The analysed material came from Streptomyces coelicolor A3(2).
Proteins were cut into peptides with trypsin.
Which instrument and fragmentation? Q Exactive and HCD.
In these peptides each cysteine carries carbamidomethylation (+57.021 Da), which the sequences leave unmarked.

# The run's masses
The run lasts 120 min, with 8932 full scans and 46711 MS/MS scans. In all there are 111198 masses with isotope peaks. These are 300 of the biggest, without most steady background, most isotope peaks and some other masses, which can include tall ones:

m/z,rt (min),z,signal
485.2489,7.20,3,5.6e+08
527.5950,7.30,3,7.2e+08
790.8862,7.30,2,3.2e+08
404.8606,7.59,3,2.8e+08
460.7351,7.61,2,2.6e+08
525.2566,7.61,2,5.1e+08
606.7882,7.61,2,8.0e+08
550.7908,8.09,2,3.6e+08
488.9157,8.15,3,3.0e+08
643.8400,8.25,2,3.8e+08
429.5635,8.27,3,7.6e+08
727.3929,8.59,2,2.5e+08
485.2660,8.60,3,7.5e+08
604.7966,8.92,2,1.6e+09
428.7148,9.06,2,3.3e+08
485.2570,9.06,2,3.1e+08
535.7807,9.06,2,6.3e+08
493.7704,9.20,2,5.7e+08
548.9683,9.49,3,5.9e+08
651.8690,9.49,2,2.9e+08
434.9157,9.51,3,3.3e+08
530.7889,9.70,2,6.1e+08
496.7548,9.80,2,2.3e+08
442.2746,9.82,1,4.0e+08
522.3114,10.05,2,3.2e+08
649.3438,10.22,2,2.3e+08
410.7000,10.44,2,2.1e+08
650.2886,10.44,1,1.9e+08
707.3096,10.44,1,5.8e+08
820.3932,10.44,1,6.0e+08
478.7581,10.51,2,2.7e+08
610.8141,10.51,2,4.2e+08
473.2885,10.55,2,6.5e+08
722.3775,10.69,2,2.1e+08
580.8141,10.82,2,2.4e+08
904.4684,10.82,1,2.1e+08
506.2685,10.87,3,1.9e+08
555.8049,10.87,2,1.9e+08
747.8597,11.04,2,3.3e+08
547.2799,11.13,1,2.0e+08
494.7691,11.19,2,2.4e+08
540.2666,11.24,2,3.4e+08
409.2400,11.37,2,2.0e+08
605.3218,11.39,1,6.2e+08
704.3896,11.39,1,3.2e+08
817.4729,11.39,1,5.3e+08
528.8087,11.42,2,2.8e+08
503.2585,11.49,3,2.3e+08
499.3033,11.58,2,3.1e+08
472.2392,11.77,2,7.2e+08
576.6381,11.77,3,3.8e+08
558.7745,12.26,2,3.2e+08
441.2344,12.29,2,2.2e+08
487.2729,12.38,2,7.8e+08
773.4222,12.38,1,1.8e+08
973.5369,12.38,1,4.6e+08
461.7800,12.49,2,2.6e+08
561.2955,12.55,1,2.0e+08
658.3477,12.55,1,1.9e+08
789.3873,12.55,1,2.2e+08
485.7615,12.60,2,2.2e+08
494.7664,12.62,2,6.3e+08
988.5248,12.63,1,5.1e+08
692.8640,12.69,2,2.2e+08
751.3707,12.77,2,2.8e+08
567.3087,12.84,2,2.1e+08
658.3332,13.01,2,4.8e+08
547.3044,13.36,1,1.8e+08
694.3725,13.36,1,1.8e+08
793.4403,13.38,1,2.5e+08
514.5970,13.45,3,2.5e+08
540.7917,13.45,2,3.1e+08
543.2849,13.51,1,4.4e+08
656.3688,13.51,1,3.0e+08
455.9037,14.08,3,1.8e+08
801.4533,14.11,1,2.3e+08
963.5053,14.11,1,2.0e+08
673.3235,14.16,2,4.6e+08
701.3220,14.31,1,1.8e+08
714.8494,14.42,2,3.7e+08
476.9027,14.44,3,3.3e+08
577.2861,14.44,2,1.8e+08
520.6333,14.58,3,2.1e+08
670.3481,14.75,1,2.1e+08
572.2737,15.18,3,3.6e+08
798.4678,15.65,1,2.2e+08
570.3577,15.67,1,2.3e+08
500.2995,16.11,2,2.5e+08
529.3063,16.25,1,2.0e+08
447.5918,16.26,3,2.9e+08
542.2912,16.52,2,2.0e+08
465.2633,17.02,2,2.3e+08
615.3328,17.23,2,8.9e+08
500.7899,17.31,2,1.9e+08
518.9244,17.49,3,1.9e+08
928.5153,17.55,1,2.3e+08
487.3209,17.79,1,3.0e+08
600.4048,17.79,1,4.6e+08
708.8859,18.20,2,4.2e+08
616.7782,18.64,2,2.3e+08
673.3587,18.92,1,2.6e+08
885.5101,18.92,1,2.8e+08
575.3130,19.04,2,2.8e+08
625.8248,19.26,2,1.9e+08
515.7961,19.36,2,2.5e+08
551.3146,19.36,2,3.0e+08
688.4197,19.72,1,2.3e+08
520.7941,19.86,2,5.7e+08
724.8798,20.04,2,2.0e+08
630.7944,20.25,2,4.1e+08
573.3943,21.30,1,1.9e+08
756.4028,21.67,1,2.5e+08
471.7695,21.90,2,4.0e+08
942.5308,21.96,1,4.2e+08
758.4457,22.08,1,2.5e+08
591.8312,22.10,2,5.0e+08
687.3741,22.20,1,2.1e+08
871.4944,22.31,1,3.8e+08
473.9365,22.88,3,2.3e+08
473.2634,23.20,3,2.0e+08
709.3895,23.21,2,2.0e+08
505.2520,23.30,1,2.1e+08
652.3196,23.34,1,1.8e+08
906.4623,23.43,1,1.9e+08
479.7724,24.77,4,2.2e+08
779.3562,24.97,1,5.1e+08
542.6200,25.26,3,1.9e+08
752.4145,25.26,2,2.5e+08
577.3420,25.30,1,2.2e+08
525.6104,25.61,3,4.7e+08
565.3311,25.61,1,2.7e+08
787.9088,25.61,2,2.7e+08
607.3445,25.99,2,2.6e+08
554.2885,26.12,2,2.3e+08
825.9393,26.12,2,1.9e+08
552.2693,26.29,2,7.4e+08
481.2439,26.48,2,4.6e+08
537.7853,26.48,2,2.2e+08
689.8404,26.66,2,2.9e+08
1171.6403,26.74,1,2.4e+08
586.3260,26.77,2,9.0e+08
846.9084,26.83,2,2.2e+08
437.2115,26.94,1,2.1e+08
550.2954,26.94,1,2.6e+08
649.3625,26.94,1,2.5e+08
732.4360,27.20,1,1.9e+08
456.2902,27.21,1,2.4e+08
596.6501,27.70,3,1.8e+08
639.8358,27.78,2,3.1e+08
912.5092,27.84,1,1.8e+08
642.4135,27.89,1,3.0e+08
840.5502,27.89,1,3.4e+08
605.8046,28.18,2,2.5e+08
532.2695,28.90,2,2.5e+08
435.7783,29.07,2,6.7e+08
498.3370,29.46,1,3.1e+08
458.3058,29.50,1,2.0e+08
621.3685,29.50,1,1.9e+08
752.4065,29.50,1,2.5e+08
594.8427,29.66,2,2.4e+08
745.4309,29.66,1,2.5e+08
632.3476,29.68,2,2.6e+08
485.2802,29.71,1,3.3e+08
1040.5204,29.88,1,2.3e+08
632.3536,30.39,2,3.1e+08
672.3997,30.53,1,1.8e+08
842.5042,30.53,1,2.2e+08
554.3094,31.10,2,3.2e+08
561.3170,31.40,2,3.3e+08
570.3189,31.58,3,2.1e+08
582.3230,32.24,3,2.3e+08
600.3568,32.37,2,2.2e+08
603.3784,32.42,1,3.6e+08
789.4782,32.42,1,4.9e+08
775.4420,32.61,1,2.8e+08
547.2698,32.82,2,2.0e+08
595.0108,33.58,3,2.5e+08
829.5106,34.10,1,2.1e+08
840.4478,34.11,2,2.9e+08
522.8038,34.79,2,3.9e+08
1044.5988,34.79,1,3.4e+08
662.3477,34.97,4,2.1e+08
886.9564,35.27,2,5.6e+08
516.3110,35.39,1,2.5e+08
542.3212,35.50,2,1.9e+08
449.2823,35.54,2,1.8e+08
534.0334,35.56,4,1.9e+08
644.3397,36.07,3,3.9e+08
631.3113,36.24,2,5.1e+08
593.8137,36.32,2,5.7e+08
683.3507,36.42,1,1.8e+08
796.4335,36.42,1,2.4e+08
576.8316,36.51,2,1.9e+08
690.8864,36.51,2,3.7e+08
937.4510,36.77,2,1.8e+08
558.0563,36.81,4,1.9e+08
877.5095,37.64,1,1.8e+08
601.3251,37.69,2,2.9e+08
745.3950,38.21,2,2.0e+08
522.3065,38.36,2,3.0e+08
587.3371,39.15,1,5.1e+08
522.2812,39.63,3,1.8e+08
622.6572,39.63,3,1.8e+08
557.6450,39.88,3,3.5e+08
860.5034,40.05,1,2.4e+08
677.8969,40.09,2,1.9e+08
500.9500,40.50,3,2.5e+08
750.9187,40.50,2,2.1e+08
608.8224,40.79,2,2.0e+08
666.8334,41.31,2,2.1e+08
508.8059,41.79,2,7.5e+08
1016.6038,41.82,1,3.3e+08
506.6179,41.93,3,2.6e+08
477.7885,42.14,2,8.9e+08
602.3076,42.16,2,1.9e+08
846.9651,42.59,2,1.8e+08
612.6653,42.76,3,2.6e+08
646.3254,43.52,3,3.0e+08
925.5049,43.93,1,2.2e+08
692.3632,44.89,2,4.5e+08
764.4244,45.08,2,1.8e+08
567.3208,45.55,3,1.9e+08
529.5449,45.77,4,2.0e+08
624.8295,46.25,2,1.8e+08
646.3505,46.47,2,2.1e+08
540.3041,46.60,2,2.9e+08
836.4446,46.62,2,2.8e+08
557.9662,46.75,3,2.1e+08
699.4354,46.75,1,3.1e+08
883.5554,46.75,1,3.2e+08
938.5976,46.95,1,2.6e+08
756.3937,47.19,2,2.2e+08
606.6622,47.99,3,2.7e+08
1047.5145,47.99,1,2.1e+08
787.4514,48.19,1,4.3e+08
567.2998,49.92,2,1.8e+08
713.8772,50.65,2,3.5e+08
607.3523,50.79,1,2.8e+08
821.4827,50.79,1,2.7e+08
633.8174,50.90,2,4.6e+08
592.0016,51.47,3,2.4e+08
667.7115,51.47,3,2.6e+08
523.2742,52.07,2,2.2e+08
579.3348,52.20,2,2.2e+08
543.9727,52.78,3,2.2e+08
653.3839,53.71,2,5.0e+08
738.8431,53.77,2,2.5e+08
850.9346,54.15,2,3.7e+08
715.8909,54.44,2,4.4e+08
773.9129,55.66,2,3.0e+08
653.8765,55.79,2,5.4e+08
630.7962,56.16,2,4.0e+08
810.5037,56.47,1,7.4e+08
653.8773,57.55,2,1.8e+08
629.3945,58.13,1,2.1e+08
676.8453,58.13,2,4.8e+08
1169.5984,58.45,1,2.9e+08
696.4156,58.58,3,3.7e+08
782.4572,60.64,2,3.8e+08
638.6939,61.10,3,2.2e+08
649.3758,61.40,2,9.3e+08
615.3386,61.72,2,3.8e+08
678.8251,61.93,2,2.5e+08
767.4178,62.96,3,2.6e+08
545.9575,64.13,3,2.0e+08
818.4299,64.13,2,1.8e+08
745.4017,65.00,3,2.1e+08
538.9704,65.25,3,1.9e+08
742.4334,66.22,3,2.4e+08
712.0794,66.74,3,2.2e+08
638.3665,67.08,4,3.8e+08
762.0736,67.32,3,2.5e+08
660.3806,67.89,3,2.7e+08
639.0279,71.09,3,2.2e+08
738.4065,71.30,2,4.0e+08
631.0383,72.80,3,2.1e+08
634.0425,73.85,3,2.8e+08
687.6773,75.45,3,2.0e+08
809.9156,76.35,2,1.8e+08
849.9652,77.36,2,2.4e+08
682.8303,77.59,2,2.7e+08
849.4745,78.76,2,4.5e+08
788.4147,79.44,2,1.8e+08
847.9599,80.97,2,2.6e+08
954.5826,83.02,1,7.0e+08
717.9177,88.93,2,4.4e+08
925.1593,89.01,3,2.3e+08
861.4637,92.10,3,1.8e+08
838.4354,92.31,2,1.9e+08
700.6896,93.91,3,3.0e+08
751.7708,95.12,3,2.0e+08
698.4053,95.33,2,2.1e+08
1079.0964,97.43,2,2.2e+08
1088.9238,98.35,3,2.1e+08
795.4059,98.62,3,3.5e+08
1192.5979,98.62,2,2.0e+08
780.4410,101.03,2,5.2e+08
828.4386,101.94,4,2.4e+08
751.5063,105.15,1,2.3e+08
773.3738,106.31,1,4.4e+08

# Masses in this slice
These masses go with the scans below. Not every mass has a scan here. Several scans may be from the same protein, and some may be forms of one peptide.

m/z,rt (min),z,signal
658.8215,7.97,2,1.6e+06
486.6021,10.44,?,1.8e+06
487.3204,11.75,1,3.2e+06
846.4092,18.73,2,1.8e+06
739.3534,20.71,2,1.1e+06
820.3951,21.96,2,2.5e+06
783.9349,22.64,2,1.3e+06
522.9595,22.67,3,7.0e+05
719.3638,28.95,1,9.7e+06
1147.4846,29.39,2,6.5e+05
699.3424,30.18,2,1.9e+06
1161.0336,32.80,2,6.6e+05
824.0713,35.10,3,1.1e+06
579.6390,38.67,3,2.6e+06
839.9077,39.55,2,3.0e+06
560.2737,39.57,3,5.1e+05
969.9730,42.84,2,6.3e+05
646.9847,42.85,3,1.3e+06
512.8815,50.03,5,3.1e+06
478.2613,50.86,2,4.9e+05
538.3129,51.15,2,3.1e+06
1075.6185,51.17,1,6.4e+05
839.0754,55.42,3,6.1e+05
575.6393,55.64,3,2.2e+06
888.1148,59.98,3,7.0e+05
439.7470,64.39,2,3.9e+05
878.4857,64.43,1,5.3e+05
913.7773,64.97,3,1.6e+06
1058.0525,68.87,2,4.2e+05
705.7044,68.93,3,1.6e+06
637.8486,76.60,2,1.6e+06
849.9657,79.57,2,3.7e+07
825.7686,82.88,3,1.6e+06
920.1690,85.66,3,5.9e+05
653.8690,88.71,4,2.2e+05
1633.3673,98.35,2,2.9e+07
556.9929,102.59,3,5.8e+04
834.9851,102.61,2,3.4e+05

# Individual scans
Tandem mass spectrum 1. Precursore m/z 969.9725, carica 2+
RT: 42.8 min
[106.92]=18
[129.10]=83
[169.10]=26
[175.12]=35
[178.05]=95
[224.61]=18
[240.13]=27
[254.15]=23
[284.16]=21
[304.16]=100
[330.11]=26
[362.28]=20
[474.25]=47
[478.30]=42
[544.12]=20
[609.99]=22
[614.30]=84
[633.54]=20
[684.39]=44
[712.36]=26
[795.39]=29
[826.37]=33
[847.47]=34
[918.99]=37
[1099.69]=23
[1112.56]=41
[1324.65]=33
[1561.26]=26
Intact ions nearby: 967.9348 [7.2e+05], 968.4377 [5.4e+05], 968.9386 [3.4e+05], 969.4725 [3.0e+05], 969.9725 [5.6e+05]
Annotation: y1 +R 175.12; y2 +E 304.16; y10 1112.56; y12 +PD 1324.65; b5 614.30; b7 +PD 826.37; int. GPV 254.15
Match: WGVRDPDLGPVQAQDER with an M+1 precursor (90%)

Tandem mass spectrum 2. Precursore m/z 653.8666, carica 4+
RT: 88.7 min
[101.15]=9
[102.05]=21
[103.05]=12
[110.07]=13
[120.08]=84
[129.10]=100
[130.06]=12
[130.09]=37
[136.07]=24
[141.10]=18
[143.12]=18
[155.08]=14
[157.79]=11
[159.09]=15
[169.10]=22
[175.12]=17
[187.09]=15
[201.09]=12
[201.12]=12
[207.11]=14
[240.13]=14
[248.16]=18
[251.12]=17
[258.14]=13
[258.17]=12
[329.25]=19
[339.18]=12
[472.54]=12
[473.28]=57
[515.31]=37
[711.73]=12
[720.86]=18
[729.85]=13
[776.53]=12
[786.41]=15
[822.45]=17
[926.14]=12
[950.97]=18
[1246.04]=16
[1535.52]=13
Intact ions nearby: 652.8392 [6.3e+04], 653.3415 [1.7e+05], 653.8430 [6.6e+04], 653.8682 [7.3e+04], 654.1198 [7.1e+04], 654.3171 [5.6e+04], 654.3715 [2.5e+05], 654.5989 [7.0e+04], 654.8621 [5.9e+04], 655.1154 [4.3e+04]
Annotation: none
Match: none found

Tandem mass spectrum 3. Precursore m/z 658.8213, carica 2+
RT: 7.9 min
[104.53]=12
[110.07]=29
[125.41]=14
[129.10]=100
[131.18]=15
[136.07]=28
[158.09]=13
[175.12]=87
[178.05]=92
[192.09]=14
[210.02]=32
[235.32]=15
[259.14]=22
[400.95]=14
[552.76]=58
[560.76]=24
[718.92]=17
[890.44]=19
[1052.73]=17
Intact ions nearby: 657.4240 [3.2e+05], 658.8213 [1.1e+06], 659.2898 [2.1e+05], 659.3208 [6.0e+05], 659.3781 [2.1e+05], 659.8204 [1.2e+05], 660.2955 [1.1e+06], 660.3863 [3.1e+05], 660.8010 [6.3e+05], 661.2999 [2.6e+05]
Annotation: none
Match: unidentified

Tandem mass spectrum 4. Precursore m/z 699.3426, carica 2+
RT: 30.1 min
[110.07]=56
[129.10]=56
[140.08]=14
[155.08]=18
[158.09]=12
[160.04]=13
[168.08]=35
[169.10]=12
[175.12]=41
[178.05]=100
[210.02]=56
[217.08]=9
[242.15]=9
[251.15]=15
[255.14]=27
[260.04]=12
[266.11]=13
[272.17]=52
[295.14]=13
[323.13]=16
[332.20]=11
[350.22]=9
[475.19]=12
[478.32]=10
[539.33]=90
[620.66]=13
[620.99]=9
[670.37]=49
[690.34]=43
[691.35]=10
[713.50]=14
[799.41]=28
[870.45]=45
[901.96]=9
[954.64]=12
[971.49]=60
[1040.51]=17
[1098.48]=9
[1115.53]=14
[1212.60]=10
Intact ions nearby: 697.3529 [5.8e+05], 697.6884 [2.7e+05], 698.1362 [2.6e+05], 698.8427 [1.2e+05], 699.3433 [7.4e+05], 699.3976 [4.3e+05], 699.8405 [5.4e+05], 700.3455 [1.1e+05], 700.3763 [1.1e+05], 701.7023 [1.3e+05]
Annotation: y1 +R 175.12; y2 +P 272.17; y5 +PAV 539.33; y6 +M 670.37; y7 +E 799.41; y8 +A 870.45; y9 +T 971.49; y12 +PGS 1212.60; y10-H2O 1040.51; b2-H2O 168.08; b3-NH3 266.11; b4-NH3 323.13; a2 158.09; a3 255.14; p-H2O(2+) 690.34; int. GP 155.08; int. PA 169.10
Match: QGPGSTAEMPAVPR (99%)

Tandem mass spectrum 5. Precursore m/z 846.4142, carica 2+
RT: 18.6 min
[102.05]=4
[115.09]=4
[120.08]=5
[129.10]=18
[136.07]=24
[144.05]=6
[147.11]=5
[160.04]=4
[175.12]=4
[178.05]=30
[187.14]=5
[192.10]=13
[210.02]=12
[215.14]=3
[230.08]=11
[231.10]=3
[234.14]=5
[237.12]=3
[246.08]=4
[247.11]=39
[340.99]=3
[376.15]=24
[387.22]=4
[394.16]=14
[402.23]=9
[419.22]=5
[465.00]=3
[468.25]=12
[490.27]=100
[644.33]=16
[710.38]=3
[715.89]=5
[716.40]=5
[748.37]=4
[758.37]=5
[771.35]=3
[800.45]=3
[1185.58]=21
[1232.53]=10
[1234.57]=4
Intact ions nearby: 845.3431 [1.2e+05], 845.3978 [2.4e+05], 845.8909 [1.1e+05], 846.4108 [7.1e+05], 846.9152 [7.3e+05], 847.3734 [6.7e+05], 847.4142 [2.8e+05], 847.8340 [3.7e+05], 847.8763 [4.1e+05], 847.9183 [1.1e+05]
Annotation: y1 +K 147.11; y4 +SNA 419.22; y6 +PQ 644.33; y7 +N 758.37; y11 1185.58; b3 +YTE 394.16; y1-H2O 129.10; b2-H2O 247.11; b3-H2O 376.15; a2 237.12; immonium E 102.05; immonium Y 136.07
Match: YTELPTTQNPQSNAK (90%)

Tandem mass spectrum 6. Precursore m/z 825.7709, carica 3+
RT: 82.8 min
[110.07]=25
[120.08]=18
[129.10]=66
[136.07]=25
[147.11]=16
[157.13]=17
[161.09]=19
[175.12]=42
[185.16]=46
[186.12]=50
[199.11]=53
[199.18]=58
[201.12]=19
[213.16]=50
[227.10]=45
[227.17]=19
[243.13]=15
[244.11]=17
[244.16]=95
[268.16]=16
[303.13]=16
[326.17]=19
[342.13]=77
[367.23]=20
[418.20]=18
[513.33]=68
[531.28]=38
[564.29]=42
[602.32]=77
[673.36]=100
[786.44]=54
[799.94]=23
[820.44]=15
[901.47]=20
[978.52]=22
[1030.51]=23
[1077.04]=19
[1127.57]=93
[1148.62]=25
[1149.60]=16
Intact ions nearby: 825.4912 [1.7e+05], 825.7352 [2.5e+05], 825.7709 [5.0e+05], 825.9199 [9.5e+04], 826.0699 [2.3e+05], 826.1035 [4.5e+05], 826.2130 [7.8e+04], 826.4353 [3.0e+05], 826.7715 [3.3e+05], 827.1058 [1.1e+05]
Annotation: y1 +R 175.12; y3 +NE 418.20; y4 +I 531.28; y5 +A 602.32; y6 +A 673.36; y7 +L 786.44; y8 +D 901.47; y9 +E 1030.51; y10 +P 1127.57; y10(2+) 564.29; b2 +VL 213.16; b7 820.44; b9 +TG 978.52; b11 +IG 1148.62; a2 185.16; int. PE-CO 199.11; int. LI-CO 199.18; int. LS 201.12; int. PE 227.10; int. LI 227.17; int. IE 243.13; int. PED 342.13; immonium H 110.07
Match: VLIEIHDTGIGLSPEDLAAINER (99%)

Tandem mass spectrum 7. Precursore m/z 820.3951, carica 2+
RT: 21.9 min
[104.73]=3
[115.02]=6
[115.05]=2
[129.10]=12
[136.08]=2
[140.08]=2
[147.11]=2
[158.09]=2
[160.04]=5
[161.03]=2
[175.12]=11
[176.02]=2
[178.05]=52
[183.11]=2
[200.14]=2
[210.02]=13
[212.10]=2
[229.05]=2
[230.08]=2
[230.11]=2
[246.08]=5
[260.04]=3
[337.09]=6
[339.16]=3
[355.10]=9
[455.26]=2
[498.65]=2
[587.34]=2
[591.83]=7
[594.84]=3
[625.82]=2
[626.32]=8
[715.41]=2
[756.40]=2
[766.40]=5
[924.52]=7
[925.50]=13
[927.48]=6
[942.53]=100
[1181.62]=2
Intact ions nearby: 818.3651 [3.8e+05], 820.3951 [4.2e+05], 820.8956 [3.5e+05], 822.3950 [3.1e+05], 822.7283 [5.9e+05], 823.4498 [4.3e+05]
Annotation: y1 +K 147.11; y6 766.40; y11 1181.62; b2 +GG 115.05; b3 +D 230.08; y1-H2O 129.10; immonium Y 136.08
Match: GGDTQGGSTITQQYVK (90%)

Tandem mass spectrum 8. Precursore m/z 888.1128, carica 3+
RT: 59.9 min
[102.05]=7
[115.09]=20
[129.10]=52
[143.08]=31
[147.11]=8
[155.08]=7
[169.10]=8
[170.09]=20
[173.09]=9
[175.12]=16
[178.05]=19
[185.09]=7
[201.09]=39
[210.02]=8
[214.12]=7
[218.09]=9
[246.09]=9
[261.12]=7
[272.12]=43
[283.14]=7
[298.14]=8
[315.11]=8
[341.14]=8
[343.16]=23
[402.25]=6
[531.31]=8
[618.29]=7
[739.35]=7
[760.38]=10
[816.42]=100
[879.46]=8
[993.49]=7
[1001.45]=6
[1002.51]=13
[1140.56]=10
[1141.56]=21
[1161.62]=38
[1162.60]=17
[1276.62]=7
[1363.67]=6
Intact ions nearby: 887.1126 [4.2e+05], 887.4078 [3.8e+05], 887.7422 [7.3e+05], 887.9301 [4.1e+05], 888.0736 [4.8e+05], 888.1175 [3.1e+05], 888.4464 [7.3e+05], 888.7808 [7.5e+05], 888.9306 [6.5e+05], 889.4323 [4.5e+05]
Annotation: y1 +R 175.12; y4 +VAG 402.25; y8 816.42; y10 +SV 1002.51; b2 +AA 143.08; b3 +A 214.12; b4-H2O 283.14; a2 115.09; immonium E 102.05
Match: AAASEVEQYERIELASVPSTEVAGR (90%)

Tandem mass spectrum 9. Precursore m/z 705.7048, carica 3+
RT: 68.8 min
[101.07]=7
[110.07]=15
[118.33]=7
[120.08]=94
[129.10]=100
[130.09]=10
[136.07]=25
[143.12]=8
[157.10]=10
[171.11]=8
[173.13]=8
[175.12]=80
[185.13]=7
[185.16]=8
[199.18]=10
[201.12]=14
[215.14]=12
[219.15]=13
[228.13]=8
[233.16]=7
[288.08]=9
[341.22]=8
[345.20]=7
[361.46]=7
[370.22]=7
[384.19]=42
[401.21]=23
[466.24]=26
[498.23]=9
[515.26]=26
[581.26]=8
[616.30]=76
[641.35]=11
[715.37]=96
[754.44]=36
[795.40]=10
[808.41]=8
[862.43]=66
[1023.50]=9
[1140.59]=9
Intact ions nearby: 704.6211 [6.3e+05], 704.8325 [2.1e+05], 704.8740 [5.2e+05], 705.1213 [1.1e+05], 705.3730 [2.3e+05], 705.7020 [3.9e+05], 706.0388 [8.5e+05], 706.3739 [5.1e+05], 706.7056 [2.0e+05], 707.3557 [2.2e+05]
Annotation: y1 +R 175.12; y3 +PE 401.21; y4 +N 515.26; y5 +T 616.30; y6 +V 715.37; y7 +F 862.43; b2 +LG 171.11; b6 641.35; b7 +L 754.44; b11 1140.59; y3-NH3 384.19; y4-NH3 498.23; a2 143.12; int. VG-CO 129.10; int. VG 157.10; int. VT-CO 173.13; int. VT 201.12; int. VQ 228.13; int. GDD 288.08; immonium Q 101.07; immonium F 120.08
Match: LGDKVQLVGDDLFVTNPER (99%)

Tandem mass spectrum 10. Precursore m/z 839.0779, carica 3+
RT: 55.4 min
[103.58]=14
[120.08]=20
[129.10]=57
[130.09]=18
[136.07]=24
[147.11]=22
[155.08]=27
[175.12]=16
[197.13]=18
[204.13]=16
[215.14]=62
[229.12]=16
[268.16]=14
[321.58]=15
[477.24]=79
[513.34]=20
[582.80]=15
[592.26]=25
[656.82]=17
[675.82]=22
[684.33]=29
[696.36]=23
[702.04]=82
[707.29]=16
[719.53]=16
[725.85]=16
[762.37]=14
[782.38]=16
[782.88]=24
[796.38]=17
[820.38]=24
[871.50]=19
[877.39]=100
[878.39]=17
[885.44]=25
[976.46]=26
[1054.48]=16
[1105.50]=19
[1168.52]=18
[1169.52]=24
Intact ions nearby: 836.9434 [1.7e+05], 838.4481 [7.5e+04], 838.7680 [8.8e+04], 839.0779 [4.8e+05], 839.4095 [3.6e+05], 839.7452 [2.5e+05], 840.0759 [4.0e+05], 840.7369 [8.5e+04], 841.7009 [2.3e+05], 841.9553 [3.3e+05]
Annotation: y1 +R 175.12; y5 477.24; y6 +D 592.26; y7 +D 707.29; y8 +L 820.38; y9 +G 877.39; y10 +V 976.46; y11 +E 1105.50; b8 885.44; b6-H2O 696.36; b11-H2O(2+) 582.80; a2 215.14; int. LD 229.12
Match: EILDSRGNPTVEVEVGLDDGSTGR (90%)

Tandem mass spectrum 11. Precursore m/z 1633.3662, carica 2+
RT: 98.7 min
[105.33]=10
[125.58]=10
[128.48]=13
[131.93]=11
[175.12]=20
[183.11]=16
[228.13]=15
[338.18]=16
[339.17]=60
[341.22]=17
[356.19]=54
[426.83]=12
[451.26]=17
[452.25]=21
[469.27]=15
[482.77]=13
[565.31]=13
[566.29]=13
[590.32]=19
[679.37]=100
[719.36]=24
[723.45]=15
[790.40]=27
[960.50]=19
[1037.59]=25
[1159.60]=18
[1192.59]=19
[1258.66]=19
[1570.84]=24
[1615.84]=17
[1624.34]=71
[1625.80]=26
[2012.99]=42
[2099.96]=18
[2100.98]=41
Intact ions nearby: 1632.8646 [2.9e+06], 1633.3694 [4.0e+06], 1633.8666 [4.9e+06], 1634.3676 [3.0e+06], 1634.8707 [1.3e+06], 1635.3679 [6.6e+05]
Annotation: none
Match: none found

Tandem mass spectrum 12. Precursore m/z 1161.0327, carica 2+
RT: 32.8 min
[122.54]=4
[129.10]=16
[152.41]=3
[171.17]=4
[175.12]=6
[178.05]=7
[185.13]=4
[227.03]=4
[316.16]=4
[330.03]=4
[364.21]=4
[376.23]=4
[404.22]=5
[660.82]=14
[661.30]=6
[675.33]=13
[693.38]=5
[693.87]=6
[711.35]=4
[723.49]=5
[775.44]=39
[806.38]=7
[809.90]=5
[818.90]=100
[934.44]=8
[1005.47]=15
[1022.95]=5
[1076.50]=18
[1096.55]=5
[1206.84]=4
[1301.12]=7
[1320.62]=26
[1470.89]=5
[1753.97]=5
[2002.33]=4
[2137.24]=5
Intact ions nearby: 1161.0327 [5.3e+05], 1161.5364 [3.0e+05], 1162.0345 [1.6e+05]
Annotation: none
Match: no peptide assigned

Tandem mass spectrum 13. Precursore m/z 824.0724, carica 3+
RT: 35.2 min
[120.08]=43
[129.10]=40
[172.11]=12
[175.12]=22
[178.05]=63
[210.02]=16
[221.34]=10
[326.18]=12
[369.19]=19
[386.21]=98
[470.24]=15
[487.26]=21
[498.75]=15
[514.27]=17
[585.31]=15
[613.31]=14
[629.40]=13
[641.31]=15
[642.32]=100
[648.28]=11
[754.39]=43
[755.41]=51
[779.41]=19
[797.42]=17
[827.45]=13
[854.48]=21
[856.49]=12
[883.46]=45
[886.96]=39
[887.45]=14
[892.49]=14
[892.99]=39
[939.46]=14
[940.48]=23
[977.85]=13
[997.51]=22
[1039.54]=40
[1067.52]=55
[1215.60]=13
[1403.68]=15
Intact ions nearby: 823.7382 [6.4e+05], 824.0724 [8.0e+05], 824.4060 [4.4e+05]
Annotation: y1 +R 175.12; y4 +PGG 386.21; y6 +GA 514.27; y7 +A 585.31; y8 +G 642.32; y9 +L 755.41; y11 +GA 883.46; y12 +G 940.48; y13 +G 997.51; b8 641.31; b9 +L 754.39; b12 +AGG 939.46; b12(2+) 470.24; b13(2+) +G 498.75; b14 +A 1067.52; y4-NH3 369.19; a8 613.31; immonium F 120.08
Match: RGGQGGGALAGGGAFGGGSGGGALGAGAPGGR with an M+1 precursor (90%)

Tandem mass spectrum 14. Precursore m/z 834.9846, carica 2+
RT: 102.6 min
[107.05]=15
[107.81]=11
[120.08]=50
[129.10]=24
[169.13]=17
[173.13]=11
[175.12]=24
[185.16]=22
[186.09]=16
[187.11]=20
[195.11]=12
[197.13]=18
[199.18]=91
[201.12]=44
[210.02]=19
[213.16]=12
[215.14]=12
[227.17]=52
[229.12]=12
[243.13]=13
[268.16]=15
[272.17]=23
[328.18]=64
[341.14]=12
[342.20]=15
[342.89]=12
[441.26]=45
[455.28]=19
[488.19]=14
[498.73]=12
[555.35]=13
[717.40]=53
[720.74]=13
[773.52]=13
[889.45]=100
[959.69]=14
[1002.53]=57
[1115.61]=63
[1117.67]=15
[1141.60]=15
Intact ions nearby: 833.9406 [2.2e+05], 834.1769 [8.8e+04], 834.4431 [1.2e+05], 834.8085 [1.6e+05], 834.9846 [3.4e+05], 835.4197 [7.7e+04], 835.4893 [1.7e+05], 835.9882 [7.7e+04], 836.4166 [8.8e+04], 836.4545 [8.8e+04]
Annotation: y1 +R 175.12; y2 +P 272.17; y6 717.40; y8 +GD 889.45; y9 +L 1002.53; y10 +L 1115.61; b2 +LI 227.17; b4 +LD 455.28; a2 199.18; int. VL-CO 185.16; int. AN 186.09; int. LD-CO 201.12; int. VL 213.16; int. LD 229.12; int. LDV 328.18; int. ILD 342.20; int. ILDV 441.26; immonium F 120.08
Match: LILDVLLGDANLFPR (99%)

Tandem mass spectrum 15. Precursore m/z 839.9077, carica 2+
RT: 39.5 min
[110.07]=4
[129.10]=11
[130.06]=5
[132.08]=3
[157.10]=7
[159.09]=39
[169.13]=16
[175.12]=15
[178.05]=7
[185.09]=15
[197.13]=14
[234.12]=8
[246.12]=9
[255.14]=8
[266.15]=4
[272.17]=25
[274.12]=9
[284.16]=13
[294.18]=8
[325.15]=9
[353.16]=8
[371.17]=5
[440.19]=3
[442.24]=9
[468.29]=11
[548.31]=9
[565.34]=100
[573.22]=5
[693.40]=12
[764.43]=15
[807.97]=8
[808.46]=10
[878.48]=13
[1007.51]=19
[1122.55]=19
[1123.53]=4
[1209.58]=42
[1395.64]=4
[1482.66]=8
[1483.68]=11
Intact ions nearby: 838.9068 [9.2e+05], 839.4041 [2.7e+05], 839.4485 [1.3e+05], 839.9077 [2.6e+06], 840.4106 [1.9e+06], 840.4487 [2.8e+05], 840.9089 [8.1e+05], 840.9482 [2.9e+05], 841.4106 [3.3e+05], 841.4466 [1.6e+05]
Annotation: y1 +R 175.12; y2 +P 272.17; y4 +PV 468.29; y5 +P 565.34; y6 +Q 693.40; y7 +A 764.43; y8 +N 878.48; y9 +E 1007.51; y10 +D 1122.55; y11 +S 1209.58; y12 +W 1395.64; b2 +VP 197.13; b3 +S 284.16; y2-NH3 255.14; y5-NH3 548.31; b3-H2O 266.15; a2 169.13; int. PS-CO 157.10; int. PS 185.09; int. SW-CO 246.12; int. SW 274.12; int. PPV 294.18; int. PSW-H2O 353.16; int. PSW 371.17; immonium W 159.09
Match: VPSWSDENAQPPVPR (99%)

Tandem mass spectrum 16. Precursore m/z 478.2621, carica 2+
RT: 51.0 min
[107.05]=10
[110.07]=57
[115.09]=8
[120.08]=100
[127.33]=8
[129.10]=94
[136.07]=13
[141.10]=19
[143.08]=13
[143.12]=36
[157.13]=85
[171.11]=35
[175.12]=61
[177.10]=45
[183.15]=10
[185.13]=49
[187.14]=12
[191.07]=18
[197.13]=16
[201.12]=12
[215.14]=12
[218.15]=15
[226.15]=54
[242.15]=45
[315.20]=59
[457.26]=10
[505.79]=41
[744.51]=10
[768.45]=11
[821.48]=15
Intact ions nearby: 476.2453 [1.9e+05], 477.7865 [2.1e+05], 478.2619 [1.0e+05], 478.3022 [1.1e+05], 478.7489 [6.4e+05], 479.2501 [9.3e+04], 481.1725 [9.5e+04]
Annotation: none
Match: not identified

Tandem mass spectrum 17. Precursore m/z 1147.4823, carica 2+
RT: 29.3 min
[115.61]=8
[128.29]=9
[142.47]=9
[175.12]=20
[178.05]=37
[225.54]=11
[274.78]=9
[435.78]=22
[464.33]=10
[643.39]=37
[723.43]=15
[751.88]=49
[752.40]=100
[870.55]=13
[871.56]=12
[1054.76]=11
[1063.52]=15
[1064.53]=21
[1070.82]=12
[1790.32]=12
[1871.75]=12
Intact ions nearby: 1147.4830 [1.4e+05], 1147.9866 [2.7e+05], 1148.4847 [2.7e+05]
Annotation: none
Match: no peptide assigned

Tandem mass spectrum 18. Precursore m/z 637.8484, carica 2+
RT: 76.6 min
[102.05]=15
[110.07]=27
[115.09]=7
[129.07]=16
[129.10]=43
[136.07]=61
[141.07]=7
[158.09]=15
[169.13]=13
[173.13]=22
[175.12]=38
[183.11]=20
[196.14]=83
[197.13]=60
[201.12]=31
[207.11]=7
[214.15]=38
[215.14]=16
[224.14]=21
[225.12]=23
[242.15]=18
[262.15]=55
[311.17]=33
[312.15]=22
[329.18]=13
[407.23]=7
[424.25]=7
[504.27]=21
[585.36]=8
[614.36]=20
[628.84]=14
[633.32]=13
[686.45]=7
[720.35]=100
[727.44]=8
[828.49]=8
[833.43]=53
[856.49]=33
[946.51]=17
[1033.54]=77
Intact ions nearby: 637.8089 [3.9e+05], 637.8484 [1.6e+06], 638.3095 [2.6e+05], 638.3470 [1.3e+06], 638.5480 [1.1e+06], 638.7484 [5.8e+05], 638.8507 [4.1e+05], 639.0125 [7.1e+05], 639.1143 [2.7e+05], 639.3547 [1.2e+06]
Annotation: y1 +R 175.12; y2 +S 262.15; y4 +LE 504.27; y5 +E 633.32; y6 +S 720.35; y7 +I 833.43; y8 +L 946.51; y9 +S 1033.54; b2 +QL 242.15; b3 +S 329.18; y1-NH3 158.09; b2-H2O 224.14; b2-NH3 225.12; b3-H2O 311.17; b3-NH3 312.15; b4-H2O 424.25; a2 214.15; p-H2O(2+) 628.84; int. LS-CO 173.13; int. LS-H2O 183.11; int. LS 201.12; immonium E 102.05
Match: QLSLISELESR (99%)

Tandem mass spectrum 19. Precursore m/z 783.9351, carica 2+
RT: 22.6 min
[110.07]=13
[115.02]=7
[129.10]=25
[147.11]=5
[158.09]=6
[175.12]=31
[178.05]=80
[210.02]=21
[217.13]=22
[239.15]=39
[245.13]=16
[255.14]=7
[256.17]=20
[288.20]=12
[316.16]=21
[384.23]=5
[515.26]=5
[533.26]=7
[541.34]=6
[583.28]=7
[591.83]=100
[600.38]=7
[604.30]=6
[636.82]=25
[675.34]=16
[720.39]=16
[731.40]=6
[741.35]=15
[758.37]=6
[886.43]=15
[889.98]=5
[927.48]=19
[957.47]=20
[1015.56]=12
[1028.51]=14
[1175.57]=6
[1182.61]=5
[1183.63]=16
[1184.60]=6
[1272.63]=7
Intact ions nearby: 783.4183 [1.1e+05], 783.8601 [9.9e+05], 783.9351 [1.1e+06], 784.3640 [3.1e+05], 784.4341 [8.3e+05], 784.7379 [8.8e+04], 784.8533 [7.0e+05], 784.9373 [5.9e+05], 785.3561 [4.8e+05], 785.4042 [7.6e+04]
Annotation: y1 +R 175.12; y7 731.40; y11 1015.56; y13 +PA 1183.63; b2 +VR 256.17; b3 +Q 384.23; b13 1182.61; y1-NH3 158.09; y2-NH3 255.14; y10-NH3 927.48; b2-NH3 239.15
Match: VRQPAAGGVTTSGLPR (90%)

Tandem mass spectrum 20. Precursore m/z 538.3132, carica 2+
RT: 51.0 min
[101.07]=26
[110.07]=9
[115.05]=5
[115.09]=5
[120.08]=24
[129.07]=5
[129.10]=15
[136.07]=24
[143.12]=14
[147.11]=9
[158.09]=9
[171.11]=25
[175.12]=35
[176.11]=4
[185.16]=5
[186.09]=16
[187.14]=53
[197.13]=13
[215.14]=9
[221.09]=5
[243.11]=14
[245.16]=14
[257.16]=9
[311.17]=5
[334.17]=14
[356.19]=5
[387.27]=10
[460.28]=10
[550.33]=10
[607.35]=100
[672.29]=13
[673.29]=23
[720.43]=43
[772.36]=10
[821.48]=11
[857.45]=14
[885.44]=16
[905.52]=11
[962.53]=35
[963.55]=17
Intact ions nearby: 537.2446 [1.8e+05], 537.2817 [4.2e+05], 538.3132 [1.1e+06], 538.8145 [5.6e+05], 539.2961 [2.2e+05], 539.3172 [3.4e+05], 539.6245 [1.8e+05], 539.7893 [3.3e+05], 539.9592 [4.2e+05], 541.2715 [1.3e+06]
Annotation: y1 +R 175.12; y3 +LV 387.27; y4 +Y 550.33; y5 +G 607.35; y6 +I 720.43; y8 +GQ 905.52; y9 +G 962.53; b2 +LG 171.11; b4 +GQ 356.19; y1-NH3 158.09; y2-NH3 257.16; a2 143.12; int. GG 115.05; int. GQ 186.09; int. GY 221.09; int. GGQ 243.11; int. IGY 334.17; immonium Q 101.07; immonium Y 136.07
Match: LGGQIGYLVR (99%)

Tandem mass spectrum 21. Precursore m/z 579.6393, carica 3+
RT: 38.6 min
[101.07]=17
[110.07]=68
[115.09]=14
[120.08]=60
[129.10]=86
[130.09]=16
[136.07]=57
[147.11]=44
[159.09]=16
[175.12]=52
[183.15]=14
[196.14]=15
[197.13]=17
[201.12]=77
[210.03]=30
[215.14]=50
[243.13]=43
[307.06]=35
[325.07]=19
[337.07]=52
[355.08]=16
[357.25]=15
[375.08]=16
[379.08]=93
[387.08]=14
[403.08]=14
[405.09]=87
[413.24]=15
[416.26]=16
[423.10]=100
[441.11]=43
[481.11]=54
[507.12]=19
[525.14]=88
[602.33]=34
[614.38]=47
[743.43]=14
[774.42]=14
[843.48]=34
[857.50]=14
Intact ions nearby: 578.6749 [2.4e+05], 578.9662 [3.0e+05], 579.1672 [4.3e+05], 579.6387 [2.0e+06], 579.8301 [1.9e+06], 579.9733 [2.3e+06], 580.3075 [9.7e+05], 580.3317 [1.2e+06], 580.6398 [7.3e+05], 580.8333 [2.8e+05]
Annotation: none
Match: unidentified

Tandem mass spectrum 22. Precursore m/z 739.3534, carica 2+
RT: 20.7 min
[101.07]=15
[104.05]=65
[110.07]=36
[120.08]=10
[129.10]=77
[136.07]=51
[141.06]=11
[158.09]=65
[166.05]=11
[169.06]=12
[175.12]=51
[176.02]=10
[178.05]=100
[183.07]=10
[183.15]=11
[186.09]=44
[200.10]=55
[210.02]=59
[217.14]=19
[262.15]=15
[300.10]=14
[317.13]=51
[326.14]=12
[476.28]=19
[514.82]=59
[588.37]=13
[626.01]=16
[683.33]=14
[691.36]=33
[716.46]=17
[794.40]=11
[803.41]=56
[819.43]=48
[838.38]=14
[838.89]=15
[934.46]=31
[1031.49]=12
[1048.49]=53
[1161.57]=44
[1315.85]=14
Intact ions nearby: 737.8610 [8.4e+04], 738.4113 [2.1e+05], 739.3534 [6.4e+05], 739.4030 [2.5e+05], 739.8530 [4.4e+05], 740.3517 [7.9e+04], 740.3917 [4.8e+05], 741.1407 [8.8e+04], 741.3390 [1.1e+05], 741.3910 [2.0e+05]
Annotation: y1 +R 175.12; y2 +S 262.15; y4 +TI 476.28; y6 +SQ 691.36; y7 +Q 819.43; y8 +D 934.46; y9 +N 1048.49; y10 +L 1161.57; b2 +NA 186.09; b3 +M 317.13; b2-NH3 169.06; b3-NH3 300.10; a2 158.09; immonium Q 101.07; immonium M 104.05
Match: NAMLNDQSQTISR (99%)

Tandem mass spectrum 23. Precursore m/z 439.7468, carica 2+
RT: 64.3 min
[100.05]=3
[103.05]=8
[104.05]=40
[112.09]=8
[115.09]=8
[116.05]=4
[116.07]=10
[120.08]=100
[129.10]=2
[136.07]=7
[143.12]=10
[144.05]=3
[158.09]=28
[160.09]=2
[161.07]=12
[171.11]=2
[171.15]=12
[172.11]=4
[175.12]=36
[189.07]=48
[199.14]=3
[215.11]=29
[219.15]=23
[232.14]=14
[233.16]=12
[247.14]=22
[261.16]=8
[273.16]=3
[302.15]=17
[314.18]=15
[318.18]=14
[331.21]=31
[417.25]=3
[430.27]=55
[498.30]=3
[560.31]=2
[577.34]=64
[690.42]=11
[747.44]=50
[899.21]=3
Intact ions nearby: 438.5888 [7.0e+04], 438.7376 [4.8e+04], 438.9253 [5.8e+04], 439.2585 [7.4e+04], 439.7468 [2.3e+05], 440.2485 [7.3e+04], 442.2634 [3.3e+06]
Annotation: y1 +R 175.12; y2 +G 232.14; y3 +V 331.21; y4 +V 430.27; y5 +F 577.34; y6 +L 690.42; y7 +G 747.44; b2 +MG 189.07; b3 +L 302.15; y1-NH3 158.09; y2-NH3 215.11; y3-NH3 314.18; y5-NH3 560.31; a2 161.07; int. GL-CO 143.12; int. GL 171.11; int. VV-CO 171.15; int. VV 199.14; int. FV-CO 219.15; int. LF-CO 233.16; int. FV 247.14; int. LF 261.16; int. GLF 318.18; int. GLFV 417.25; immonium M 104.05; immonium R-NH3 112.09; immonium F 120.08
Match: MGLFVVGR (99%)

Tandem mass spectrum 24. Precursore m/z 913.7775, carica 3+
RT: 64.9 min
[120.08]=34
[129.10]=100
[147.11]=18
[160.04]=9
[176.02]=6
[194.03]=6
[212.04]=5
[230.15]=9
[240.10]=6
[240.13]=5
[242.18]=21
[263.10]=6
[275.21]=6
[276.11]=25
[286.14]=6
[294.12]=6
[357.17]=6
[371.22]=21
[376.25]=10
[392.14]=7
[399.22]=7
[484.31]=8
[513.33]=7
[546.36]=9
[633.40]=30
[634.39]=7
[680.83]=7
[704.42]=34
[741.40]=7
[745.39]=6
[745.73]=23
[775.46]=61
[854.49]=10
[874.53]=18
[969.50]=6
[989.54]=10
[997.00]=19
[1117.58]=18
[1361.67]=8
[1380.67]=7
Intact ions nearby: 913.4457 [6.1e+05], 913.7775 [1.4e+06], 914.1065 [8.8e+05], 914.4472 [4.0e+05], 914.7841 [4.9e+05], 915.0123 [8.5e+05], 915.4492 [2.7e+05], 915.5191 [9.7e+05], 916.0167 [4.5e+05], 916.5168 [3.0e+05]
Annotation: y1 +K 147.11; b2 +KI 242.18; b7 741.40; y1-H2O 129.10; immonium F 120.08
Match: KIHGASFPSTIWQDYMSDAVK(ac)GMK (30%); alternatively K(ac)IHGASFPSTIWQDYMSDAVKGMK (5%); alternatively KIHGASFPSTIWQDYMSDAVKGMK(ac) (5%)

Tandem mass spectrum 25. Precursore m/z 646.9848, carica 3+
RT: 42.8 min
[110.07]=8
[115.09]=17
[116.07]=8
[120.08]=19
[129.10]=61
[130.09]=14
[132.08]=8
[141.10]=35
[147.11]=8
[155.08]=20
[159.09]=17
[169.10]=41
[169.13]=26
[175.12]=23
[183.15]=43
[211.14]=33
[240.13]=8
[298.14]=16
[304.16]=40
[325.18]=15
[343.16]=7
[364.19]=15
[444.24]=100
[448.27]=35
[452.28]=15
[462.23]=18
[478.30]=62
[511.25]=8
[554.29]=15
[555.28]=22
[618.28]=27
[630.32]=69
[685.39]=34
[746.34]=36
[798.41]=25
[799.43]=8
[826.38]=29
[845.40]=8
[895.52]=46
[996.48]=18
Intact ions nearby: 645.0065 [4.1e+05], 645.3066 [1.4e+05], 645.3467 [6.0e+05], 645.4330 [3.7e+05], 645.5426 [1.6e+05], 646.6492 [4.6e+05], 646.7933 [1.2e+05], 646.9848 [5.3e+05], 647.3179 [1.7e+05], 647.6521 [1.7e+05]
Annotation: y1 +R 175.12; y2 +E 304.16; y5 +AQD 618.28; y6 +Q 746.34; y7 +V 845.40; b7 826.38; b9 +LG 996.48; int. PVQ 325.18; immonium W 159.09
Match: WGVRDPDLGPVQAQDER with an M+1 precursor (99%)

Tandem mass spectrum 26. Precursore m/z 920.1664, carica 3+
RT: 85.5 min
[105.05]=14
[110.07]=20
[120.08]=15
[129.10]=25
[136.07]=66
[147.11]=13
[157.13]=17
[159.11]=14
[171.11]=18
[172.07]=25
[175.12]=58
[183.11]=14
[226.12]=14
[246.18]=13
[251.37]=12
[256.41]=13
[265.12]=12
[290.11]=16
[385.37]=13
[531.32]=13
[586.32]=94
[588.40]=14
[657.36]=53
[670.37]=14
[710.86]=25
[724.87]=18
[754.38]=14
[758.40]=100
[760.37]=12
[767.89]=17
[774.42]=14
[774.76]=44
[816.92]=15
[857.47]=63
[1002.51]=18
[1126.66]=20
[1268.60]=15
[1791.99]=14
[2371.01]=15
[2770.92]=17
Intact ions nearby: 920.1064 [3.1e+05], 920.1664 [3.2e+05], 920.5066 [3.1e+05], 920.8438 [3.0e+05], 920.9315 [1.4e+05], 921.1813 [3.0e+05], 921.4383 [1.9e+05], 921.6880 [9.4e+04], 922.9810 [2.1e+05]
Annotation: y1 +R 175.12; y6 586.32; y7 +A 657.36; y8 +T 758.40; y9 +V 857.47; y12 +VAV 1126.66; b14(2+) 710.86; b16(2+) +LV 816.92; a2 157.13; int. VA 171.11; int. APG 226.12; immonium H 110.07
Match: ALVAQATTLHSPDDLVVAVVTAPGAVSR (90%)

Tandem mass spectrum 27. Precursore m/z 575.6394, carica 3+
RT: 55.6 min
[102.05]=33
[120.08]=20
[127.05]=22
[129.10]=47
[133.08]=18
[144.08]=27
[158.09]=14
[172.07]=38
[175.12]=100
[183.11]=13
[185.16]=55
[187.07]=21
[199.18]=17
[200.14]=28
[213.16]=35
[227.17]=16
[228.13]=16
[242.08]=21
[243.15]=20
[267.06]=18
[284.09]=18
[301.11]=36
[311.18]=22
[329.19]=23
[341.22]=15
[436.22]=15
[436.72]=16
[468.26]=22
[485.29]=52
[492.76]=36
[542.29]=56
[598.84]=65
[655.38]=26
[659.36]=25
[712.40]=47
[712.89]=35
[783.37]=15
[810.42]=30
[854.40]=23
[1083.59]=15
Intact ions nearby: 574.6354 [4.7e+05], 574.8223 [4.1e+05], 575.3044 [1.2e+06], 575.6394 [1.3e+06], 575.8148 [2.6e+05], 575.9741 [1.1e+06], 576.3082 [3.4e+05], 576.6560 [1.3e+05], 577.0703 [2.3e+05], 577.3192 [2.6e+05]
Annotation: y1 +R 175.12; y4 +PGR 485.29; y4(2+) 243.15; y8(2+) 436.22; y9(2+) +L 492.76; y10 +V 1083.59; y10(2+) 542.29; y11(2+) +L 598.84; y12(2+) +L 655.38; y13(2+) +N 712.40; b2 +NG 172.07; b3 +E 301.11; y1-NH3 158.09; y4-NH3 468.26; y7-NH3 783.37; y8-NH3 854.40; b3-NH3 284.09; a2 144.08; int. LV-CO 185.16; int. GE 187.07; int. LL-CO 199.18; int. NL-CO 200.14; int. LV 213.16; int. LL 227.17; int. NL 228.13; int. PGR 311.18; int. NLL 341.22; immonium E 102.05; y8(2+) 13C 436.72
Match: NGENLLVLAGEEPGRR with an M+1 precursor (99%)

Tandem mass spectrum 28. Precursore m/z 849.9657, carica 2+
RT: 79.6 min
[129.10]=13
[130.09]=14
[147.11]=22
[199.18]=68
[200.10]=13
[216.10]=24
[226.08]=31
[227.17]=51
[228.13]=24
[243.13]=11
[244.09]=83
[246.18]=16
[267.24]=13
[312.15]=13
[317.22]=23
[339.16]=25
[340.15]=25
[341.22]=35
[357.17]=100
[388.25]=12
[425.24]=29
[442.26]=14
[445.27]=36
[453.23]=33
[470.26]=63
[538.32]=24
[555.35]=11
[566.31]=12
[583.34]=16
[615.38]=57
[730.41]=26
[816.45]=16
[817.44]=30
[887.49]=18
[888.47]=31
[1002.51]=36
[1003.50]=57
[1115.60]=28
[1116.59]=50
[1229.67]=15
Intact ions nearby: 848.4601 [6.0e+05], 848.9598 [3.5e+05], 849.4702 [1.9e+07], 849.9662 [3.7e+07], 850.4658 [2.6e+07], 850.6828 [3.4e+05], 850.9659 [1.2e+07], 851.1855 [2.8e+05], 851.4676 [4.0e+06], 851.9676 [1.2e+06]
Annotation: y1 +K 147.11; y2 +V 246.18; y3 +A 317.22; y4 +A 388.25; y5 +G 445.27; y7 +GL 615.38; y9 +SN 816.45; y10 +A 887.49; y11 +D 1002.51; y12 +L 1115.60; b2 +LL 227.17; b3 +N 341.22; b4 +E 470.26; b5 +L 583.34; y1-H2O 129.10; y1-NH3 130.09; b4-NH3 453.23; b5-NH3 566.31; a2 199.18; a4 442.26; a5 555.35; int. GAA 200.10; int. NE-CO 216.10; int. NE-H2O 226.08; int. LN 228.13; int. EL 243.13; int. NE 244.09; int. LNE-H2O 339.16; int. LNE 357.17
Match: LLNELLDASNGLGAAVK with an M+1 precursor (90%)

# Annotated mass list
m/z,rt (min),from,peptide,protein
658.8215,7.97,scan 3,no label,-
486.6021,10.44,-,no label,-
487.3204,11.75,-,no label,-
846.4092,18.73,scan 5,YTELPTTQNPQSNAK,Secreted penicillin-binding protein (Q9X8T7)
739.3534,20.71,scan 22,NAMLNDQSQTISR,Secreted penicillin-binding protein (Q9X8T7)
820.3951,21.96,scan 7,GGDTQGGSTITQQYVK,Secreted penicillin-binding protein (Q9X8T7)
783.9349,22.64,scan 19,VRQPAAGGVTTSGLPR,cvnA1
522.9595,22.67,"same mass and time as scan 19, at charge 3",VRQPAAGGVTTSGLPR,cvnA1
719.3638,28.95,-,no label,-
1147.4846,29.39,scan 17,no label,-
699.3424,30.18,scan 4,QGPGSTAEMPAVPR,cvnA1
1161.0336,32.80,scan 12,no label,-
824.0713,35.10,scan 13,RGGQGGGALAGGGAFGGGSGGGALGAGAPGGR with an M+1 precursor,cvnA1
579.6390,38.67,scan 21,no label,-
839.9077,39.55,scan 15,VPSWSDENAQPPVPR,cvnA1
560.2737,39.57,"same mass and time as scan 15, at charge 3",VPSWSDENAQPPVPR,cvnA1
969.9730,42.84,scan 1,WGVRDPDLGPVQAQDER with an M+1 precursor,Secreted penicillin-binding protein (Q9X8T7)
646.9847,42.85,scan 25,WGVRDPDLGPVQAQDER with an M+1 precursor,Secreted penicillin-binding protein (Q9X8T7)
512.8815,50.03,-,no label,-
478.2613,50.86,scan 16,no label,-
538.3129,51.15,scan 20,LGGQIGYLVR,Secreted penicillin-binding protein (Q9X8T7)
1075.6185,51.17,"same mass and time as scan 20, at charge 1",LGGQIGYLVR,Secreted penicillin-binding protein (Q9X8T7)
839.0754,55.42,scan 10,EILDSRGNPTVEVEVGLDDGSTGR,eno1
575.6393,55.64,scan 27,NGENLLVLAGEEPGRR with an M+1 precursor,cvnA1
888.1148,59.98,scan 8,AAASEVEQYERIELASVPSTEVAGR,cvnA1
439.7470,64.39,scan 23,MGLFVVGR,cvnA1
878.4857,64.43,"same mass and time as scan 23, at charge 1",MGLFVVGR,cvnA1
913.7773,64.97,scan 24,KIHGASFPSTIWQDYMSDAVK(ac)GMK (only a guess),"Secreted penicillin-binding protein (Q9X8T7), if the peptide is right"
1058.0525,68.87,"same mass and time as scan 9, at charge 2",LGDKVQLVGDDLFVTNPER,eno1
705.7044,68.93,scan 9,LGDKVQLVGDDLFVTNPER,eno1
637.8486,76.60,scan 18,QLSLISELESR,cvnA1
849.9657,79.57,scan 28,LLNELLDASNGLGAAVK with an M+1 precursor,rspG
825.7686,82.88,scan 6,VLIEIHDTGIGLSPEDLAAINER,cvnA1
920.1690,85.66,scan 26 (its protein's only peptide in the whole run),ALVAQATTLHSPDDLVVAVVTAPGAVSR,ATP/GTP binding protein (Putative membrane protein) (O86653) (rests on one peptide)
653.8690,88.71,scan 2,no label,-
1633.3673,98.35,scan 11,no label,-
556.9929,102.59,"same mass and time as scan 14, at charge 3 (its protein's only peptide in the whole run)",LILDVLLGDANLFPR,zwf (rests on one peptide)
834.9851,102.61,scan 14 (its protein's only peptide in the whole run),LILDVLLGDANLFPR,zwf (rests on one peptide)

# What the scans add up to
- Scans 1, 5, 7, 20, 22 and 25: 5 peptides of Secreted penicillin-binding protein (SCO3901, Q9X8T7). These scans cover residues 122-150, 266-290 and 403-419 of its 795 residues. Scan 24 may belong here too.
- Scans 4, 6, 8, 13, 15, 18, 19, 23 and 27: 9 peptides of histidine kinase (cvnA1, O86525). These scans cover residues 516-526, 549-564, 577-601, 639-661, 676-683, 747-778, 910-924, 951-964 and 1250-1265 of its 1329 residues.
- Scans 9 and 10: 2 peptides of Enolase 1 (eno1, Q9F2Q3). These scans cover residues 11-34 and 301-319 of its 426 residues.